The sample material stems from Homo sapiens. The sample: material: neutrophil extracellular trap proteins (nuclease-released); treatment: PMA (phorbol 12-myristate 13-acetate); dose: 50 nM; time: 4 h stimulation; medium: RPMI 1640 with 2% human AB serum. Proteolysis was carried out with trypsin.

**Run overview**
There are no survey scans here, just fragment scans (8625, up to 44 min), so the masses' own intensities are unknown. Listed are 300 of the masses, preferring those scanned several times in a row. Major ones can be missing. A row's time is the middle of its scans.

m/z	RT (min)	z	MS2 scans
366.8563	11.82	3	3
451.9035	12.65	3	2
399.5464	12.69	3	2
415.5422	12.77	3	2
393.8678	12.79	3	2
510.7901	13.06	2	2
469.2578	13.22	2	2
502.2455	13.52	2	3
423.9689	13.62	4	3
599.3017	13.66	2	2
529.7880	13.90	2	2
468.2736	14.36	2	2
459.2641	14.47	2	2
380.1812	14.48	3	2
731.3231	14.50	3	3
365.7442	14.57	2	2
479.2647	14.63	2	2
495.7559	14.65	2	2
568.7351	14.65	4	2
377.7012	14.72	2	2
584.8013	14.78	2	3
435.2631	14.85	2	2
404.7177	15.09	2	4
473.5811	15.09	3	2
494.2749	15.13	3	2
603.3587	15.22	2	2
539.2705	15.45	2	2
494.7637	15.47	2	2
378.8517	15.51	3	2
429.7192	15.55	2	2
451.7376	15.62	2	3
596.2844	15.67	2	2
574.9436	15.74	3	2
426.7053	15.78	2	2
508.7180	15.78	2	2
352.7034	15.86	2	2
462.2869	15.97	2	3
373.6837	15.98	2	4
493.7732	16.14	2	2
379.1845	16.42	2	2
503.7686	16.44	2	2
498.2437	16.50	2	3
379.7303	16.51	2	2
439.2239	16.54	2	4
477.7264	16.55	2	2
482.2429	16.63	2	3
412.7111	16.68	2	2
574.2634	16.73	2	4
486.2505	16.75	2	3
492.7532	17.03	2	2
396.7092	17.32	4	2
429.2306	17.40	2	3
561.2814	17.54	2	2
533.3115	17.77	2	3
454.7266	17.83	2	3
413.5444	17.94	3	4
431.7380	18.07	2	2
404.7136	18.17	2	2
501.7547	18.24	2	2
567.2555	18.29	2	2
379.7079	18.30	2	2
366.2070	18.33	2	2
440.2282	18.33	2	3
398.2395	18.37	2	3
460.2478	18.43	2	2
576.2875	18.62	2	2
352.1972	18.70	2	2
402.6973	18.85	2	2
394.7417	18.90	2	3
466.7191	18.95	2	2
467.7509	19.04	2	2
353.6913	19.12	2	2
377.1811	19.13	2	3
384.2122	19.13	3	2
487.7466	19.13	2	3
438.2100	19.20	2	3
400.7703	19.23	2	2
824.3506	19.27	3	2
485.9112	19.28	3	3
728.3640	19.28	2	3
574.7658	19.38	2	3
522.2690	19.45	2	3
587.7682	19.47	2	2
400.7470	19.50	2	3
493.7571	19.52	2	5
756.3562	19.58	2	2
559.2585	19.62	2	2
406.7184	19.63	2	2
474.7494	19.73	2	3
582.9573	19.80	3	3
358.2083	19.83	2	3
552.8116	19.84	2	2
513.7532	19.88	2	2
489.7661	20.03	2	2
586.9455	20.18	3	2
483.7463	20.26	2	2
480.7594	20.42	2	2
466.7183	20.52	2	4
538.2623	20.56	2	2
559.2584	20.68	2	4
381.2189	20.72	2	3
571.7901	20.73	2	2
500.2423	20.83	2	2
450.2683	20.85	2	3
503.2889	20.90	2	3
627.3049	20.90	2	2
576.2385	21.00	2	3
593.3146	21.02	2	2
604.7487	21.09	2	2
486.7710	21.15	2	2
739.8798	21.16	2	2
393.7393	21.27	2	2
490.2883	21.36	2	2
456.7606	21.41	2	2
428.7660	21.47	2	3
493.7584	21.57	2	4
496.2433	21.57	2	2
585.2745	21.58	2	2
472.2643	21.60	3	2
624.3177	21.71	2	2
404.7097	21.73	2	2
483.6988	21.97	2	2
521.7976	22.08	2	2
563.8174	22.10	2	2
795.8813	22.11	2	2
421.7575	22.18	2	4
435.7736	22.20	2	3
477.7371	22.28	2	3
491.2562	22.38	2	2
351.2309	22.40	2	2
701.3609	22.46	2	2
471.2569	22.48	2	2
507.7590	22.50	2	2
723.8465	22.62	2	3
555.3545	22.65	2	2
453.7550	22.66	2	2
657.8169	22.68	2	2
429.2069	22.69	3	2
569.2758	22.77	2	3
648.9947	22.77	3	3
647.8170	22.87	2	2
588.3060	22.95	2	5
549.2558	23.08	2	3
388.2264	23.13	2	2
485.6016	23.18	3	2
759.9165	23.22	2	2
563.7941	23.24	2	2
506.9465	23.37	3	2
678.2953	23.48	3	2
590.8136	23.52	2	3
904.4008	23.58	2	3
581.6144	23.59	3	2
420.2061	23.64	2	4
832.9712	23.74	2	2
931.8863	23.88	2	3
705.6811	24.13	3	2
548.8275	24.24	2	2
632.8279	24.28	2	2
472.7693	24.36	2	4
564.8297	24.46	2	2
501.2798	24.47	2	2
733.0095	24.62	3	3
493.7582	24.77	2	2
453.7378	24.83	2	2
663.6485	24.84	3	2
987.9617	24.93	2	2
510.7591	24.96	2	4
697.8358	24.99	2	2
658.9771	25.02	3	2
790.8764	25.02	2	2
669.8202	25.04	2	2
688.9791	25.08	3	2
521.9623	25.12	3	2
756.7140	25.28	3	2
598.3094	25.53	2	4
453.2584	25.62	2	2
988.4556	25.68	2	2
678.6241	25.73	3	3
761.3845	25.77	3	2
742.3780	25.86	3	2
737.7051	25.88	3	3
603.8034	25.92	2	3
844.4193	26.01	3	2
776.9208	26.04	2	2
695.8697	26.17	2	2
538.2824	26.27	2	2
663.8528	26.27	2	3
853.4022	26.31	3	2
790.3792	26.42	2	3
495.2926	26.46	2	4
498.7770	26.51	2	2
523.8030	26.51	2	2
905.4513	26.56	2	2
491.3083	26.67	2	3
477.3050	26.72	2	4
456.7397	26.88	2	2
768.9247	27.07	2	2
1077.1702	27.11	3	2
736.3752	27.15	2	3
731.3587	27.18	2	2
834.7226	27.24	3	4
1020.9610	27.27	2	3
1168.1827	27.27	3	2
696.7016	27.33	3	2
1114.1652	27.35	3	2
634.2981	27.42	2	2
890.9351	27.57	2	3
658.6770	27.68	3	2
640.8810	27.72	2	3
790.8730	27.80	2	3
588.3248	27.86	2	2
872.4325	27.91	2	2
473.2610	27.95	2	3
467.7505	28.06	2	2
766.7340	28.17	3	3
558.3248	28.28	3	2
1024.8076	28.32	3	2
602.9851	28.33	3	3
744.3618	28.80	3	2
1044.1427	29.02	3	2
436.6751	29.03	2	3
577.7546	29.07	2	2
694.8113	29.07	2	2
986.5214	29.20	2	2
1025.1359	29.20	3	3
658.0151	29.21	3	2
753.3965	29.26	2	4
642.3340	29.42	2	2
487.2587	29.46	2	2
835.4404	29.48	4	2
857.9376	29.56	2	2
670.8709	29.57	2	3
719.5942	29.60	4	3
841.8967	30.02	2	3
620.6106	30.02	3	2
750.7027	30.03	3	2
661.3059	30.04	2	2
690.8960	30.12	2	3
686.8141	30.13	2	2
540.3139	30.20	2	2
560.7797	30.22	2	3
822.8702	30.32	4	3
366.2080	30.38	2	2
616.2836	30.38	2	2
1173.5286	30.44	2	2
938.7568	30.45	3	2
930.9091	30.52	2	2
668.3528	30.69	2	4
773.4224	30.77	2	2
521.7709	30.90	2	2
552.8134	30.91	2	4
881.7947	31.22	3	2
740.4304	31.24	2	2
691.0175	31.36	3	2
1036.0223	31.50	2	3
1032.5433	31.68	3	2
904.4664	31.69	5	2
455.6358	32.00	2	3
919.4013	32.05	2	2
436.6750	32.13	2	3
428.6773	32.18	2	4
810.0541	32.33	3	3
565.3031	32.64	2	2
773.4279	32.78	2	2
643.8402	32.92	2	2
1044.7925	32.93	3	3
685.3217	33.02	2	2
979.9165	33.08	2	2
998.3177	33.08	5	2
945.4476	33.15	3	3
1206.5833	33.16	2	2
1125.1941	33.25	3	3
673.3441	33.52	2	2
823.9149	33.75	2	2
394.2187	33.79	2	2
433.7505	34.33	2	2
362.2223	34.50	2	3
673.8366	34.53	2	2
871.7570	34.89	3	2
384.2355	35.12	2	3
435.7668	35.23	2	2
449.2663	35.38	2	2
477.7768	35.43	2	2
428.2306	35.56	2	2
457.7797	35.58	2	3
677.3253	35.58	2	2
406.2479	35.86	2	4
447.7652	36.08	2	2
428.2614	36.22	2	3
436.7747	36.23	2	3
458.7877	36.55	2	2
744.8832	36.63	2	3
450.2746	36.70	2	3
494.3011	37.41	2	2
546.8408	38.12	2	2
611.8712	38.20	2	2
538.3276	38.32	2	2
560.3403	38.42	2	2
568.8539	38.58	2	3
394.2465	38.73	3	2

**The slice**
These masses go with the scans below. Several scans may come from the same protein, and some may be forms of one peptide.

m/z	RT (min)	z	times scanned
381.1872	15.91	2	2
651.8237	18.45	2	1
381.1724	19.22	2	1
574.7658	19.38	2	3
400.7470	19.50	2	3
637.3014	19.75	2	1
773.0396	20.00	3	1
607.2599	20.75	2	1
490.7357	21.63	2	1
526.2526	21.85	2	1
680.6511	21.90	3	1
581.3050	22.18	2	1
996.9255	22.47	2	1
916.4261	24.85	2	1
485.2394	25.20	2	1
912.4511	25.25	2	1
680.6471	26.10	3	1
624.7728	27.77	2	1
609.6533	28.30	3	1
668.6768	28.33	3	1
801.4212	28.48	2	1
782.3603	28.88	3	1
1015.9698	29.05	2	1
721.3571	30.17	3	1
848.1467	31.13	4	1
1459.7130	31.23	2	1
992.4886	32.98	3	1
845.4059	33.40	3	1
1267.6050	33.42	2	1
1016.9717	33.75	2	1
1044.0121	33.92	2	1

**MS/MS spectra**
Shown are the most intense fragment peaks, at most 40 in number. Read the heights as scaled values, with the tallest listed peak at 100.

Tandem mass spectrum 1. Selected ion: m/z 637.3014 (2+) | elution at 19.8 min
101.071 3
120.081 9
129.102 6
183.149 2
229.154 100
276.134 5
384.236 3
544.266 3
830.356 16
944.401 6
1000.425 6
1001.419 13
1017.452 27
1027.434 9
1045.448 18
Ranking:
  RGGIC[+57.0215]NGDGGTPL (90%)
Ion assignments: 229.154 is y_2; 1017.452 is a_11; 1045.448 is b_11; 830.356 is b_8; 1027.434 is b_11-H2O; 944.401 is b_10; 544.266 is b_5; 384.236 is b_4

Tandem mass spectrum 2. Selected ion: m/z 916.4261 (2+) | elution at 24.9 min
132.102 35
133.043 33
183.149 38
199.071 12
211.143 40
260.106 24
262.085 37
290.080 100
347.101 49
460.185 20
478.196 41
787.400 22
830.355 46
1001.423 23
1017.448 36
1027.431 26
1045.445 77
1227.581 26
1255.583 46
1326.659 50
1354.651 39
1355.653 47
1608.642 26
Against scan 1, the neutral mass is about 558.25 Da heavier. Shared peaks include that scan's b_8 and b_11. Shifted by that mass: scan 1's y_2 to 787.400 (y_7 here).
Ranking:
  RGGIC[+57.0215]NGDGGTPLVC[+57.0215]EGL (90%)
Ion assignments: 1045.445 is b_11; 1326.659 is a_14; 347.101 is internal C[+57.0215]EG; 1355.653 is b_14 13C; 1255.583 is b_13; 830.355 is b_8; 478.196 is y_4; 1354.651 is b_14; 1017.448 is a_11; 132.102 is y_1; 133.043 is imm C(cam); 1027.431 is b_11-H2O; 1227.581 is a_13; 787.400 is y_7; 460.185 is y_4-H2O

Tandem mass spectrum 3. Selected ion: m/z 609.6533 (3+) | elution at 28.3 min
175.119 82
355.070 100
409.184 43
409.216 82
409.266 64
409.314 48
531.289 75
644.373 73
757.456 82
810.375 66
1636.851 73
Ranking:
  PQQNLNDLM[+15.9949]LLQLDR (90%)
Ion assignments: 757.456 is y_6; 175.119 is y_1; 531.289 is y_4; 644.373 is y_5; 810.375 is b_7

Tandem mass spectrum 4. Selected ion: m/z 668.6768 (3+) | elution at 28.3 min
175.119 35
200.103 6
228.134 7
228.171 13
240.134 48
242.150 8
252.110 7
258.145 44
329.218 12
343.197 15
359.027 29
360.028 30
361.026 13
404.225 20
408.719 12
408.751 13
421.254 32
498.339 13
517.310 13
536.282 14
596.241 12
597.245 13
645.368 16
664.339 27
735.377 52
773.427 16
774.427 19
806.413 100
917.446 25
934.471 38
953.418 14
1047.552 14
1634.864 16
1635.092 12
Ranking:
  GSLVQASEANLQAAQDFVR (99%)
Ion assignments: 806.413 is y_7; 735.377 is y_6; 240.134 is b_3-H2O; 258.145 is b_3; 934.471 is y_8; 175.119 is y_1; 421.254 is y_3; 664.339 is y_5; 917.446 is y_8-NH3; 404.225 is y_3-NH3; 536.282 is y_4; 1047.552 is y_9; 242.150 is internal LQ; 228.134 is internal VQ; 200.103 is internal QA

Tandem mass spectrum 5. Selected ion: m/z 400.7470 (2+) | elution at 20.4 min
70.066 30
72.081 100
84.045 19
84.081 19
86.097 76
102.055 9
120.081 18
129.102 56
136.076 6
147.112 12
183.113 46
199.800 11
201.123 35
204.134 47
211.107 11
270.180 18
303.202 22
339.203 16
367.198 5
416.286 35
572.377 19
Ranking:
  EVGVLVGK (99%)
Ion assignments: 72.081 is imm V; 86.097 is imm L/I; 129.102 is y_1-H2O; 204.134 is y_2; 201.123 is a_2; 416.286 is y_4; 303.202 is y_3; 84.045 is imm E-H2O; 572.377 is y_6; 84.081 is imm K-NH3; 270.180 is internal GVL; 147.112 is y_1; 211.107 is b_2-H2O; 102.055 is a_1; 367.198 is b_4-H2O

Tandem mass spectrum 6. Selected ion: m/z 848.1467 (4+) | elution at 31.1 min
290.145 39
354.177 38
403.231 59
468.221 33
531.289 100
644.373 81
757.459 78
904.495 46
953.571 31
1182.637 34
Against scan 3, the neutral mass is about 1562.62 Da heavier. Recurring here: that scan's y_4, y_5 and y_6.
Ranking:
  QTFSISSM[+15.9949]SENGYDPQQNLNDLM[+15.9949]LLQLDR (60%)
Ion assignments: 531.289 is y_4; 644.373 is y_5; 757.459 is y_6; 403.231 is y_3; 904.495 is y_7; 290.145 is y_2; 354.177 is internal PQQ; 468.221 is internal PQQN

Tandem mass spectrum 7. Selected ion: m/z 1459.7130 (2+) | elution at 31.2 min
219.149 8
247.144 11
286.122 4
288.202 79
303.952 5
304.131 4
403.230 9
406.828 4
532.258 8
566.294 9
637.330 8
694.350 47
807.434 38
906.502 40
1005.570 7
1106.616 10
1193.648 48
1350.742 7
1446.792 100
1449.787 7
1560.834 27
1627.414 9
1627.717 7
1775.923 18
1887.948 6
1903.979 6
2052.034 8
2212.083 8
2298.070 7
Ranking:
  FVMTAASC[+57.0215]FQSQNPGVSTVVLGAYDLR (99%)
Ion assignments: 1446.792 is y_14; 288.202 is y_2; 1193.648 is y_11; 694.350 is y_6; 906.502 is y_8; 807.434 is y_7; 1560.834 is y_15; 1775.923 is y_17; 247.144 is b_2; 1106.616 is y_10; 566.294 is y_4; 403.230 is y_3; 637.330 is y_5; 219.149 is a_2; 532.258 is b_5-H2O; 1005.570 is y_9; 1903.979 is y_18; 304.131 is internal MTA; 286.122 is internal MTA-H2O

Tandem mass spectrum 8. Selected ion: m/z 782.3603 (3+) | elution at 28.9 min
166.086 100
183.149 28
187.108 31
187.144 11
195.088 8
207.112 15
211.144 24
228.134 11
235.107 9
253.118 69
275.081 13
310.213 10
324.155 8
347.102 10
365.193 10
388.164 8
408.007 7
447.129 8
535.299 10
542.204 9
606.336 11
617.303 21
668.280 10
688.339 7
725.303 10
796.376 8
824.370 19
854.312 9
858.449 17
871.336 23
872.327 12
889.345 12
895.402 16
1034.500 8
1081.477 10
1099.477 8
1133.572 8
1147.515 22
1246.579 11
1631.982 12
Ranking:
  GGIC[+57.0215]NGDGGTPLVC[+57.0215]EGLAHGVASF (90%)
Ion assignments: 166.086 is y_1; 253.118 is y_2; 183.149 is internal PL-CO; 211.144 is internal PL; 871.336 is b_10-H2O; 1147.515 is y_11; 617.303 is y_6; 858.449 is y_9; 275.081 is internal C[+57.0215]N; 889.345 is b_10; 872.327 is b_10-NH3; 228.134 is b_3; 1246.579 is y_12; 365.193 is internal AHGV; 347.102 is internal C[+57.0215]EG; 1081.477 is b_12-H2O; 310.213 is internal PLV; 542.204 is b_6-NH3; 235.107 is y_2-H2O; 1099.477 is b_12; 447.129 is internal C[+57.0215]NGD; 388.164 is b_4; 195.088 is internal HG; 324.155 is y_3; 688.339 is y_7

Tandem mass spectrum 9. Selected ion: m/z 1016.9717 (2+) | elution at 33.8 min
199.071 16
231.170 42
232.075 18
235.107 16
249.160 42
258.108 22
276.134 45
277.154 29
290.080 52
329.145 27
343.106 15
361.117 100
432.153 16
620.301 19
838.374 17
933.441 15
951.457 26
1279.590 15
Ranking:
  FQSSAVM[+15.9949]ALQEAC[+57.0215]EAYLV (90%)
Ion assignments: 361.117 is internal EAC[+57.0215]; 276.134 is b_2; 231.170 is y_2; 329.145 is internal QEA; 951.457 is b_9; 620.301 is b_6; 838.374 is b_8; 432.153 is internal AC[+57.0215]EA; 1279.590 is b_12; 343.106 is internal EAC[+57.0215]-H2O; 933.441 is b_9-H2O

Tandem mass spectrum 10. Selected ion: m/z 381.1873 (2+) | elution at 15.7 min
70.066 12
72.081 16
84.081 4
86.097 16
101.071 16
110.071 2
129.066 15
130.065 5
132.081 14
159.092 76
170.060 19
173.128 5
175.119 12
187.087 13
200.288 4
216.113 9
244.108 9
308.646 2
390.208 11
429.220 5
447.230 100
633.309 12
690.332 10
Ranking:
  AGWGSQR (99%)
Ion assignments: 447.230 is y_4; 159.092 is imm W; 101.071 is a_2; 129.066 is b_2; 633.309 is y_5; 175.119 is y_1; 390.208 is y_3; 690.332 is y_6; 244.108 is internal GW; 216.113 is internal GW-CO; 429.220 is y_4-H2O; 308.646 is y_5-NH3++

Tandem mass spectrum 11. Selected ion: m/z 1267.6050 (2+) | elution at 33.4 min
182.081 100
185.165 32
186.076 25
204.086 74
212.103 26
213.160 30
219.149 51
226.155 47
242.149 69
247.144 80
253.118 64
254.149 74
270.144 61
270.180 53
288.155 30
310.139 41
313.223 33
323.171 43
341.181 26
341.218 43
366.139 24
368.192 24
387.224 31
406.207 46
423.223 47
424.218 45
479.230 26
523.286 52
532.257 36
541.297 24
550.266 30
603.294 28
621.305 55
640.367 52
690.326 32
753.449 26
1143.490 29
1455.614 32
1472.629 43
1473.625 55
Against scan 7, the neutral mass is about 384.22 Da lighter. Recurring here: that scan's b_2. Shifted by that mass: that scan's y_4 to 182.081 (y_1 here), y_5 to 253.118 (y_2 here), y_6 to 310.139 (y_3 here), y_7 to 423.223 (y_4 here).
Ranking:
  FVMTAASC[+57.0215]FQSQNPGVSTVVLGAY (90%)
Ion assignments: 182.081 is y_1; 247.144 is b_2; 254.149 is internal PGV; 242.149 is internal LGA; 253.118 is y_2; 270.144 is internal VST-H2O; 1473.625 is b_13 13C; 621.305 is b_6; 270.180 is internal VLG; 219.149 is a_2; 423.223 is y_4; 1472.629 is b_13; 341.218 is internal VLGA; 310.139 is y_3; 532.257 is b_5-H2O; 690.326 is b_7-H2O; 387.224 is internal VSTV; 550.266 is b_5; 288.155 is internal VST; 1143.490 is b_10; 603.294 is b_6-H2O; 341.181 is internal PGVS; 479.230 is b_4; 368.192 is internal NPGV; 541.297 is internal PGVSTV

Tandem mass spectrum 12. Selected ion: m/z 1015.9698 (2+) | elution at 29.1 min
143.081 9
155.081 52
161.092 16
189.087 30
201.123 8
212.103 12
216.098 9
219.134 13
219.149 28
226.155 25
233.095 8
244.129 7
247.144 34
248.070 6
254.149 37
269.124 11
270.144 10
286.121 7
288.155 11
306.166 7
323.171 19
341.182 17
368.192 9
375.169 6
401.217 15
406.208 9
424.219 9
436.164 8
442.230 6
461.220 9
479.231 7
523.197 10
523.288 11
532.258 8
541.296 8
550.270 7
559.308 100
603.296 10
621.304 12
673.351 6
Compared with scan 11, the neutral mass is about 503.27 Da lighter. The peaks in common include that scan's b_2, b_4, b_5 and b_6.
Ranking:
  FVMTAASC[+57.0215]FQSQNPGVSTV (90%)
Ion assignments: 559.308 is y_6; 155.081 is internal PG; 254.149 is internal PGV; 247.144 is b_2; 189.087 is internal ST; 219.149 is a_2; 341.182 is internal PGVS; 161.092 is internal ST-CO; 219.134 is y_2; 621.304 is b_6; 212.103 is internal NP; 269.124 is internal NPG; 288.155 is y_3-H2O; 603.296 is b_6-H2O; 523.197 is internal SC[+57.0215]FQ; 143.081 is internal AA; 216.098 is internal QS; 368.192 is internal NPGV; 461.220 is b_4-H2O; 201.123 is y_2-H2O; 233.095 is internal MT; 532.258 is b_5-H2O; 541.296 is y_6-H2O; 436.164 is internal C[+57.0215]FQ; 306.166 is y_3; 479.231 is b_4; 550.270 is b_5; 244.129 is internal TAA; 673.351 is y_7; 442.230 is internal PGVST; 248.070 is internal SC[+57.0215]; 375.169 is internal MTAA

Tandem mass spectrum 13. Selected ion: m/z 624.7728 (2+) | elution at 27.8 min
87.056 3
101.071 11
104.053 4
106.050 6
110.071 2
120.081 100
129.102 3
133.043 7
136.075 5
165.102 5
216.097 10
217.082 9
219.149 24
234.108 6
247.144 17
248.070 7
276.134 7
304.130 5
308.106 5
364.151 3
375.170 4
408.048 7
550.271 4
Ranking:
  FVMTAASC[+57.0215]FQS (80%)
Ion assignments: 120.081 is imm F; 219.149 is a_2; 247.144 is b_2; 101.071 is imm Q; 216.097 is y_2-H2O; 217.082 is y_2-NH3; 248.070 is internal SC[+57.0215]; 276.134 is internal FQ; 133.043 is imm C(cam); 234.108 is y_2; 106.050 is y_1; 308.106 is internal C[+57.0215]F; 304.130 is internal MTA; 550.271 is b_5; 375.170 is internal MTAA; 104.053 is imm M; 364.151 is y_3-NH3

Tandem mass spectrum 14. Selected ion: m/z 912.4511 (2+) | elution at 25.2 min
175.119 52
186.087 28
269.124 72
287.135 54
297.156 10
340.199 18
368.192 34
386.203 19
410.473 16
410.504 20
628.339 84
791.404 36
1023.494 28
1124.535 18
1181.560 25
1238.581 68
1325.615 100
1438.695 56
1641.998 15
Ranking: no confident match

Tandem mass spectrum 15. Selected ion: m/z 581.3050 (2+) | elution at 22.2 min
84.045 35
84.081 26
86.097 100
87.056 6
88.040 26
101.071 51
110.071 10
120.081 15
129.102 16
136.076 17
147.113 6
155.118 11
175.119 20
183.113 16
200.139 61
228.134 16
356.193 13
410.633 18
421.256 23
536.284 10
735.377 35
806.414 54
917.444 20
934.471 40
Against scan 4, the neutral mass is about 842.41 Da lighter. The peaks in common include that scan's y_1, y_3, y_4, y_6, y_7 and y_8.
Ranking:
  NLQAAQDFVR (99%)
Ion assignments: 86.097 is imm L/I; 200.139 is a_2; 806.414 is y_7; 101.071 is imm Q; 934.471 is y_8; 84.045 is imm Q-NH3; 735.377 is y_6; 88.040 is imm D; 421.256 is y_3; 175.119 is y_1; 917.444 is y_8-NH3; 228.134 is b_2; 120.081 is imm F; 356.193 is b_3; 536.284 is y_4; 87.056 is a_1

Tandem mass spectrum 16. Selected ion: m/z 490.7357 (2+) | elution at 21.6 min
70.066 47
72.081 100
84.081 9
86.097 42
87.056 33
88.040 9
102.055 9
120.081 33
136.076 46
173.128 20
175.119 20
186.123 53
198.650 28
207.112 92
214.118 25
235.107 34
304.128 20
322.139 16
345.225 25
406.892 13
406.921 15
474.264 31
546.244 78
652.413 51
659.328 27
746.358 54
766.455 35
Ranking:
  SFSLGPC[+57.0215]GR (99%)
Ion assignments: 207.112 is a_2; 546.244 is y_5; 746.358 is y_7; 70.066 is imm P; 86.097 is imm L/I; 235.107 is b_2; 120.081 is imm F; 659.328 is y_6; 304.128 is b_3-H2O; 175.119 is y_1; 322.139 is b_3

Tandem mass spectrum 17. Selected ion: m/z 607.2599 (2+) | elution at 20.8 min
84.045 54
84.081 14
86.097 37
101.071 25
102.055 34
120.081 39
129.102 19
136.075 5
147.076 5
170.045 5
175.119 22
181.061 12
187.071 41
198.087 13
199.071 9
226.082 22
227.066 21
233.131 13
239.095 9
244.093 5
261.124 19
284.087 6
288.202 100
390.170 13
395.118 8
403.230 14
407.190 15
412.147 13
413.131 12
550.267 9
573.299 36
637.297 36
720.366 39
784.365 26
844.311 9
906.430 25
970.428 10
Ranking:
  QDGEFSM[+15.9949]DLR (99%)
Ion assignments: 288.202 is y_2; 84.045 is imm E-H2O; 187.071 is internal GE; 120.081 is imm F; 720.366 is y_6-CH4SO; 86.097 is imm L/I; 573.299 is y_5-CH4SO; 637.297 is y_5; 102.055 is imm E; 784.365 is y_6; 906.430 is y_8-CH4SO; 101.071 is a_1; 226.082 is b_2-H2O; 175.119 is y_1; 227.066 is b_2-NH3; 403.230 is y_3; 412.147 is b_4-H2O; 413.131 is b_4-NH3; 970.428 is y_8; 550.267 is y_4; 284.087 is b_3-NH3; 244.093 is b_2

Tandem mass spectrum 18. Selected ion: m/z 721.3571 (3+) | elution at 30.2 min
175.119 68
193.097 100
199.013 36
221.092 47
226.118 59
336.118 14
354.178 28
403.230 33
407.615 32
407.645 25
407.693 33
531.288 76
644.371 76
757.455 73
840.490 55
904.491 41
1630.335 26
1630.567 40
Relative to scan 3, the neutral mass is about 335.11 Da heavier. The peaks in common include that scan's y_1, y_4, y_5 and y_6.
Ranking:
  GYDPQQNLNDLM[+15.9949]LLQLDR (90%)
Ion assignments: 193.097 is a_2; 531.288 is y_4; 644.371 is y_5; 757.455 is y_6; 175.119 is y_1; 226.118 is internal PQ; 840.490 is y_7-CH4SO; 221.092 is b_2; 904.491 is y_7; 403.230 is y_3; 354.178 is internal PQQ; 336.118 is b_3

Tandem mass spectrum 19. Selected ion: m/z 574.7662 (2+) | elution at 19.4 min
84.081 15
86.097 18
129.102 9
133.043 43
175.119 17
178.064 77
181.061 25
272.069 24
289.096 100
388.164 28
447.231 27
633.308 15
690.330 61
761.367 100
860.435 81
Compared with scan 10, the neutral mass is about 387.16 Da heavier. Shared peaks include scan 10's y_1, y_4, y_5 and y_6.
Ranking:
  C[+57.0215]QVAGWGSQR (99%)
Ion assignments: 289.096 is b_2; 761.367 is y_7; 860.435 is y_8; 690.330 is y_6; 133.043 is a_1; 388.164 is b_3; 447.231 is y_4; 272.069 is b_2-NH3; 175.119 is y_1; 633.308 is y_5

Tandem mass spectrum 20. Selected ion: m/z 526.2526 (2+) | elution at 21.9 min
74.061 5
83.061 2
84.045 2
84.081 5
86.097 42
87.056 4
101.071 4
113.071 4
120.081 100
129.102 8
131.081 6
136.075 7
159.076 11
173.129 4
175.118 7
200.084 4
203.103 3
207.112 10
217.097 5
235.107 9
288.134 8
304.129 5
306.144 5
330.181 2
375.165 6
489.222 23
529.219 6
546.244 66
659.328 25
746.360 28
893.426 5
Against scan 16, this peptide measures about 71.03 Da heavier. Shared peaks include that scan's y_1, y_5, y_6 and y_7. Moved by the same mass: scan 16's b_2 to 306.144 (b_3 here).
Ranking:
  ASFSLGPC[+57.0215]GR (99%)
Ion assignments: 120.081 is imm F; 546.244 is y_5; 86.097 is imm L/I; 746.360 is y_7; 659.328 is y_6; 489.222 is y_4; 159.076 is b_2; 207.112 is internal SF-CO; 235.107 is internal SF; 288.134 is b_3-H2O; 175.118 is y_1; 131.081 is a_2; 529.219 is y_5-NH3; 375.165 is b_4-H2O; 306.144 is b_3; 217.097 is internal SF-H2O; 893.426 is y_8

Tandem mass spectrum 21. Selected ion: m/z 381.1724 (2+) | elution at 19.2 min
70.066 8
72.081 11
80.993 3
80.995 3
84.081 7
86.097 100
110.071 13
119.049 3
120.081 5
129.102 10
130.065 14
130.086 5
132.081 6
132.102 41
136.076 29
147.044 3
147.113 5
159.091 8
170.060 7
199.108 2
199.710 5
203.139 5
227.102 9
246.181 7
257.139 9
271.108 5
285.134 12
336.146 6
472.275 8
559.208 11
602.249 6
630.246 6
Ranking:
  HFC[+57.0215]GGAL (85%)
Ion assignments: 86.097 is imm L/I; 132.102 is y_1; 110.071 is imm H; 285.134 is b_2; 559.208 is b_5; 257.139 is a_2; 630.246 is b_6; 602.249 is a_6; 203.139 is y_2; 120.081 is imm F

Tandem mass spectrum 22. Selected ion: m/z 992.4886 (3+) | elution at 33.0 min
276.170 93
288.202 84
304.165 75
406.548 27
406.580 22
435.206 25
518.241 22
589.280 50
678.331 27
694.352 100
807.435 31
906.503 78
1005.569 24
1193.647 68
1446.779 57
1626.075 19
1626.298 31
Ranking:
  [+57.0215]-FVMTAASC[+57.0215]FQSQNPGVSTVVLGAYDLR (40%)
Ion assignments: 694.352 is y_6; 276.170 is a_2; 288.202 is y_2; 906.503 is y_8; 304.165 is b_2; 1193.647 is y_11; 1446.779 is y_14; 589.280 is b_5-H2O; 807.435 is y_7; 678.331 is b_6; 435.206 is b_3; 1005.569 is y_9; 518.241 is b_4-H2O

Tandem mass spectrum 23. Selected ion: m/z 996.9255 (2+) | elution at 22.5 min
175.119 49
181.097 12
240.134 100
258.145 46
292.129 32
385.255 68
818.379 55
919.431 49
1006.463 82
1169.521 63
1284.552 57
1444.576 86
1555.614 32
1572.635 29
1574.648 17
Ranking:
  GSLYQC[+57.0215]DYSTGSC[+57.0215]EPIR (99%)
Ion assignments: 240.134 is b_3-H2O; 1444.576 is y_12; 1006.463 is y_9; 385.255 is y_3; 1169.521 is y_10; 1284.552 is y_11; 818.379 is y_7; 919.431 is y_8; 175.119 is y_1; 258.145 is b_3; 1555.614 is y_13-NH3; 292.129 is internal YQ; 1572.635 is y_13

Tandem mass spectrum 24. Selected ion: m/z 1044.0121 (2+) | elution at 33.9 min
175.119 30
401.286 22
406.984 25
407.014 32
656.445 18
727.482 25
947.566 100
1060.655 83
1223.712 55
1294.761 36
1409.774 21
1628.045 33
Ranking:
  VDSDM[+15.9949]NDAYLGYAAAIILR (99%)
Ion assignments: 947.566 is y_9; 1060.655 is y_10; 1223.712 is y_11; 1294.761 is y_12; 175.119 is y_1; 727.482 is y_7; 401.286 is y_3; 1409.774 is y_13; 656.445 is y_6

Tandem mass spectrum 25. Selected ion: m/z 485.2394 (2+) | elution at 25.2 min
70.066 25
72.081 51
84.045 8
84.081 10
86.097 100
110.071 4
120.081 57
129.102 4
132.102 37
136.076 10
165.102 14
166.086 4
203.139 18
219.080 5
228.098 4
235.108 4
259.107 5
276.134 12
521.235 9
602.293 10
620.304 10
Ranking:
  FQSSAVM[+15.9949]AL (99%)
Ion assignments: 86.097 is imm L/I; 120.081 is imm F; 72.081 is imm V; 132.102 is y_1; 203.139 is y_2; 276.134 is b_2; 602.293 is b_6-H2O; 620.304 is b_6; 521.235 is b_5; 84.045 is imm Q-NH3; 259.107 is b_2-NH3; 219.080 is internal M[+15.9949]A

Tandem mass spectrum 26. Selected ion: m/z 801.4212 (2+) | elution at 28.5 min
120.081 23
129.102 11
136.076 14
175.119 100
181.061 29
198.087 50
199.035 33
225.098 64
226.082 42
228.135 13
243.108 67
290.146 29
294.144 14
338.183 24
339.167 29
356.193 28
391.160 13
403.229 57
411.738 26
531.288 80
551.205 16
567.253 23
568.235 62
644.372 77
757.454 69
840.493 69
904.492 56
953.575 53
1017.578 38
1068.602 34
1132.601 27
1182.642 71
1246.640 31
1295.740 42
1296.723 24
Against scan 3, this peptide measures about 225.11 Da lighter. The peaks in common include scan 3's y_1, y_4, y_5 and y_6.
Ranking:
  QNLNDLM[+15.9949]LLQLDR (99%)
Ion assignments: 175.119 is y_1; 531.288 is y_4; 644.372 is y_5; 1182.642 is y_10-CH4SO; 757.454 is y_6; 840.493 is y_7-CH4SO; 243.108 is b_2; 225.098 is b_2-H2O; 568.235 is b_5-NH3; 403.229 is y_3; 904.492 is y_7; 953.575 is y_8-CH4SO; 226.082 is b_2-NH3; 1017.578 is y_8; 1068.602 is y_9-CH4SO; 1246.640 is y_10; 339.167 is b_3-NH3; 290.146 is y_2; 356.193 is b_3; 1132.601 is y_9; 338.183 is b_3-H2O; 567.253 is b_5-H2O; 228.135 is internal NL

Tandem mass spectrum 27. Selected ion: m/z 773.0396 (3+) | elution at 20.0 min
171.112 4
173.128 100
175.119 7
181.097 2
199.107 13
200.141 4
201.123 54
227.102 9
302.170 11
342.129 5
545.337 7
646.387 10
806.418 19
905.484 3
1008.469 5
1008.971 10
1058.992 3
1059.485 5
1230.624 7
Ranking:
  TVTPEDQC[+57.0215]RPNNVC[+57.0215]TGVLTR (90%)
Ion assignments: 173.128 is a_2; 201.123 is b_2; 806.418 is y_7; 199.107 is internal TP; 302.170 is b_3; 646.387 is y_6; 1008.971 is y_17++ 13C; 227.102 is internal PE; 175.119 is y_1; 1230.624 is y_11; 545.337 is y_5; 1008.469 is y_17++; 342.129 is internal PED; 1059.485 is y_18++ 13C; 171.112 is internal TP-CO; 905.484 is y_8; 1058.992 is y_18++; 181.097 is internal TP-H2O

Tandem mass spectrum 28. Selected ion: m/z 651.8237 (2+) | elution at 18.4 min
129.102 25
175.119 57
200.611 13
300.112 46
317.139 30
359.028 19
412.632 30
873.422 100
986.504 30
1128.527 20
Ranking:
  C[+57.0215]RIPAC[+57.0215]IAGER (90%)
Ion assignments: 873.422 is y_8; 175.119 is y_1; 300.112 is b_2-NH3; 986.504 is y_9; 317.139 is b_2; 1128.527 is b_10

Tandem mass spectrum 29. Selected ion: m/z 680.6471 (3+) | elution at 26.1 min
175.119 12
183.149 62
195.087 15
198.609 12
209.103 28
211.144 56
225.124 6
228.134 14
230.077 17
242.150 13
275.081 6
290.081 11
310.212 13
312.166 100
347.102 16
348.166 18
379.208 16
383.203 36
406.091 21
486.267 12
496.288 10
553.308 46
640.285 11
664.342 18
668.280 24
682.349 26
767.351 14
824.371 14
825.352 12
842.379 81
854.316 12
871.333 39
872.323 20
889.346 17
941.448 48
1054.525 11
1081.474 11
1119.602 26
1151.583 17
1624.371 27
Relative to scan 8, this peptide measures about 305.14 Da lighter. Recurring here: that scan's b_3 and b_10. Moved by the same mass: that scan's y_6 to 312.166 (y_3 here), y_7 to 383.203 (y_4 here), y_9 to 553.308 (y_6 here), y_11 to 842.379 (y_8 here), y_12 to 941.448 (y_9 here).
Ranking:
  GGIC[+57.0215]NGDGGTPLVC[+57.0215]EGLAHGV (99%)
Ion assignments: 312.166 is y_3; 842.379 is y_8; 183.149 is internal PL-CO; 211.144 is internal PL; 941.448 is y_9; 553.308 is y_6; 871.333 is b_10-H2O; 383.203 is y_4; 209.103 is internal AH; 682.349 is y_7; 872.323 is b_10-NH3; 664.342 is y_7-H2O; 889.346 is b_10; 230.077 is internal GDG; 1151.583 is y_11; 379.208 is internal GLAH; 347.102 is internal C[+57.0215]EG; 195.087 is internal HG; 824.371 is y_8-H2O; 228.134 is b_3; 310.212 is internal PLV; 242.150 is internal GLA; 290.081 is internal C[+57.0215]E; 1054.525 is y_10; 1081.474 is b_12-H2O; 496.288 is y_5; 275.081 is internal C[+57.0215]N

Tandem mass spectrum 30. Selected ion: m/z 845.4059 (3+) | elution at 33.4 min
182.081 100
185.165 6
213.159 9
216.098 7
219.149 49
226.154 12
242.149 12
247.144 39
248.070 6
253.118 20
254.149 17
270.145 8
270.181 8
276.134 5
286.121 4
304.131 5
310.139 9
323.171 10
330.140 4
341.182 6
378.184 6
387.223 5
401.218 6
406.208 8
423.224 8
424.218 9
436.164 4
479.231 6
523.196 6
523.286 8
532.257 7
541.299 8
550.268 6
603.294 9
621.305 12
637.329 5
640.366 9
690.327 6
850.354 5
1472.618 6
The same neutral mass as scan 11, at another charge and at about the same time. The peaks in common include that scan's b_4, b_5, b_6, b_13, y_1, y_2, y_3 and y_4.
Ranking:
  FVMTAASC[+57.0215]FQSQNPGVSTVVLGAY (90%)
Ion assignments: 182.081 is y_1; 219.149 is a_2; 247.144 is b_2; 253.118 is y_2; 254.149 is internal PGV; 242.149 is internal LGA; 621.305 is b_6; 603.294 is b_6-H2O; 310.139 is y_3; 213.159 is internal VL; 541.299 is internal PGVSTV; 270.181 is internal VLG; 423.224 is y_4; 532.257 is b_5-H2O; 216.098 is internal QS; 185.165 is internal VL-CO; 479.231 is b_4; 1472.618 is b_13; 378.184 is b_3; 690.327 is b_7-H2O; 550.268 is b_5; 248.070 is internal SC[+57.0215]; 341.182 is internal PGVS; 523.196 is internal SC[+57.0215]FQ; 276.134 is internal FQ; 304.131 is internal MTA; 850.354 is b_8-H2O; 387.223 is internal VSTV; 330.140 is internal SQN; 436.164 is internal C[+57.0215]FQ; 286.121 is internal MTA-H2O

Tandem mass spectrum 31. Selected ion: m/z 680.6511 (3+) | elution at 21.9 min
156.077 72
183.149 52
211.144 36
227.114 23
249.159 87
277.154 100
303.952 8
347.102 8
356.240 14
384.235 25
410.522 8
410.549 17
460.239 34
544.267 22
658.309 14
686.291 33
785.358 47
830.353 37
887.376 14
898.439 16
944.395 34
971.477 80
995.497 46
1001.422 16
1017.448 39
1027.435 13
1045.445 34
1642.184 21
Against scan 2, this peptide measures about 208.09 Da heavier. Shared peaks include that scan's b_8 and b_11. Shifted by that mass: that scan's y_4 to 686.291 (y_6 here), y_7 to 995.497 (y_9 here).
Ranking:
  RGGIC[+57.0215]NGDGGTPLVC[+57.0215]EGLAH (99%)
Ion assignments: 156.077 is y_1; 183.149 is internal PL-CO; 785.358 is y_7; 995.497 is y_9; 1017.448 is a_11; 830.353 is b_8; 211.144 is internal PL; 944.395 is b_10; 1045.445 is b_11; 686.291 is y_6; 384.235 is b_4; 227.114 is y_2; 544.267 is b_5; 898.439 is y_8; 356.240 is a_4; 887.376 is b_9; 658.309 is b_6; 1027.435 is b_11-H2O; 347.102 is internal C[+57.0215]EG

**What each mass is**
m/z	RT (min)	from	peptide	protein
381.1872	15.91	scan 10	AGWGSQR	AZU1
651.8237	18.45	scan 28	C[+57.0215]RIPAC[+57.0215]IAGER	DEFA3 (or a close relative)
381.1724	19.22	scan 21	HFC[+57.0215]GGAL	AZU1 (or a close relative)
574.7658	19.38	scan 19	C[+57.0215]QVAGWGSQR	AZU1
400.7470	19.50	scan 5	EVGVLVGK	PFN1
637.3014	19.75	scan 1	RGGIC[+57.0215]NGDGGTPL	AZU1
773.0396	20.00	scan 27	TVTPEDQC[+57.0215]RPNNVC[+57.0215]TGVLTR	AZU1
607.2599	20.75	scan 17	QDGEFSM[+15.9949]DLR	PFN1
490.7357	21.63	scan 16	SFSLGPC[+57.0215]GR	AZU1
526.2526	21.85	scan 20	ASFSLGPC[+57.0215]GR	AZU1
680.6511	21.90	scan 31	RGGIC[+57.0215]NGDGGTPLVC[+57.0215]EGLAH	AZU1
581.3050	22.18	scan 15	NLQAAQDFVR	ITIH1
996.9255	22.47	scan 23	GSLYQC[+57.0215]DYSTGSC[+57.0215]EPIR	ITGAM
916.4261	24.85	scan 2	RGGIC[+57.0215]NGDGGTPLVC[+57.0215]EGL	AZU1
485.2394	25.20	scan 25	FQSSAVM[+15.9949]AL	H3C1 (or a close relative)
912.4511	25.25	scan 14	not assigned	-
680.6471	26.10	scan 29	GGIC[+57.0215]NGDGGTPLVC[+57.0215]EGLAHGV	AZU1
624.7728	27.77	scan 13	FVMTAASC[+57.0215]FQS (uncertain)	AZU1, if the peptide is right
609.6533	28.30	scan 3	PQQNLNDLM[+15.9949]LLQLDR	AZU1
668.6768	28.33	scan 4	GSLVQASEANLQAAQDFVR	ITIH1
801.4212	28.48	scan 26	QNLNDLM[+15.9949]LLQLDR	AZU1
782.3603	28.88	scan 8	GGIC[+57.0215]NGDGGTPLVC[+57.0215]EGLAHGVASF	AZU1
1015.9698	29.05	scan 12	FVMTAASC[+57.0215]FQSQNPGVSTV	AZU1
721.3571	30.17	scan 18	GYDPQQNLNDLM[+15.9949]LLQLDR	AZU1
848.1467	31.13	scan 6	QTFSISSM[+15.9949]SENGYDPQQNLNDLM[+15.9949]LLQLDR (uncertain)	AZU1, if the peptide is right
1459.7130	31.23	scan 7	FVMTAASC[+57.0215]FQSQNPGVSTVVLGAYDLR	AZU1
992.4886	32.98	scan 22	[+57.0215]-FVMTAASC[+57.0215]FQSQNPGVSTVVLGAYDLR (only a guess)	AZU1, if the peptide is right
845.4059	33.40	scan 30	FVMTAASC[+57.0215]FQSQNPGVSTVVLGAY	AZU1
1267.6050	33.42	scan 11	FVMTAASC[+57.0215]FQSQNPGVSTVVLGAY	AZU1
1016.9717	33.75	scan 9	FQSSAVM[+15.9949]ALQEAC[+57.0215]EAYLV	H3C1
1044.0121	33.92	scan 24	VDSDM[+15.9949]NDAYLGYAAAIILR	ITGAM

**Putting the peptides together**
- Scans 1, 2, 3, 7, 8, 10, 11, 12, 16, 18, 19, 20, 21, 26, 27, 29, 30 and 31: 17 peptides of Azurocidin (AZU1, P20160). These scans cover residues 50-56, 61-87, 106-123, 149-158 and 173-224 of its 251 residues. 1 of the peptides could also come from a close relative. Scans 6, 13 and 22 may belong here too.
- Scans 4 and 15: 2 peptides of Inter-alpha-trypsin inhibitor heavy chain H1 (ITIH1, P19827). These scans cover residues 342-360 of its 911 residues.
- Scans 5 and 17: 2 peptides of Profilin-1 (PFN1, P07737). These scans cover residues 47-54 and 80-89 of its 140 residues.
- Scans 9 and 25: 2 peptides of Histone H3.1 (H3C1, P68431). These scans cover residues 85-102 of its 136 residues. 1 of the peptides could also come from a close relative.
- Scans 23 and 24: 2 peptides of Integrin alpha-M (ITGAM, P11215). These scans cover residues 61-77 and 395-413 of its 1152 residues.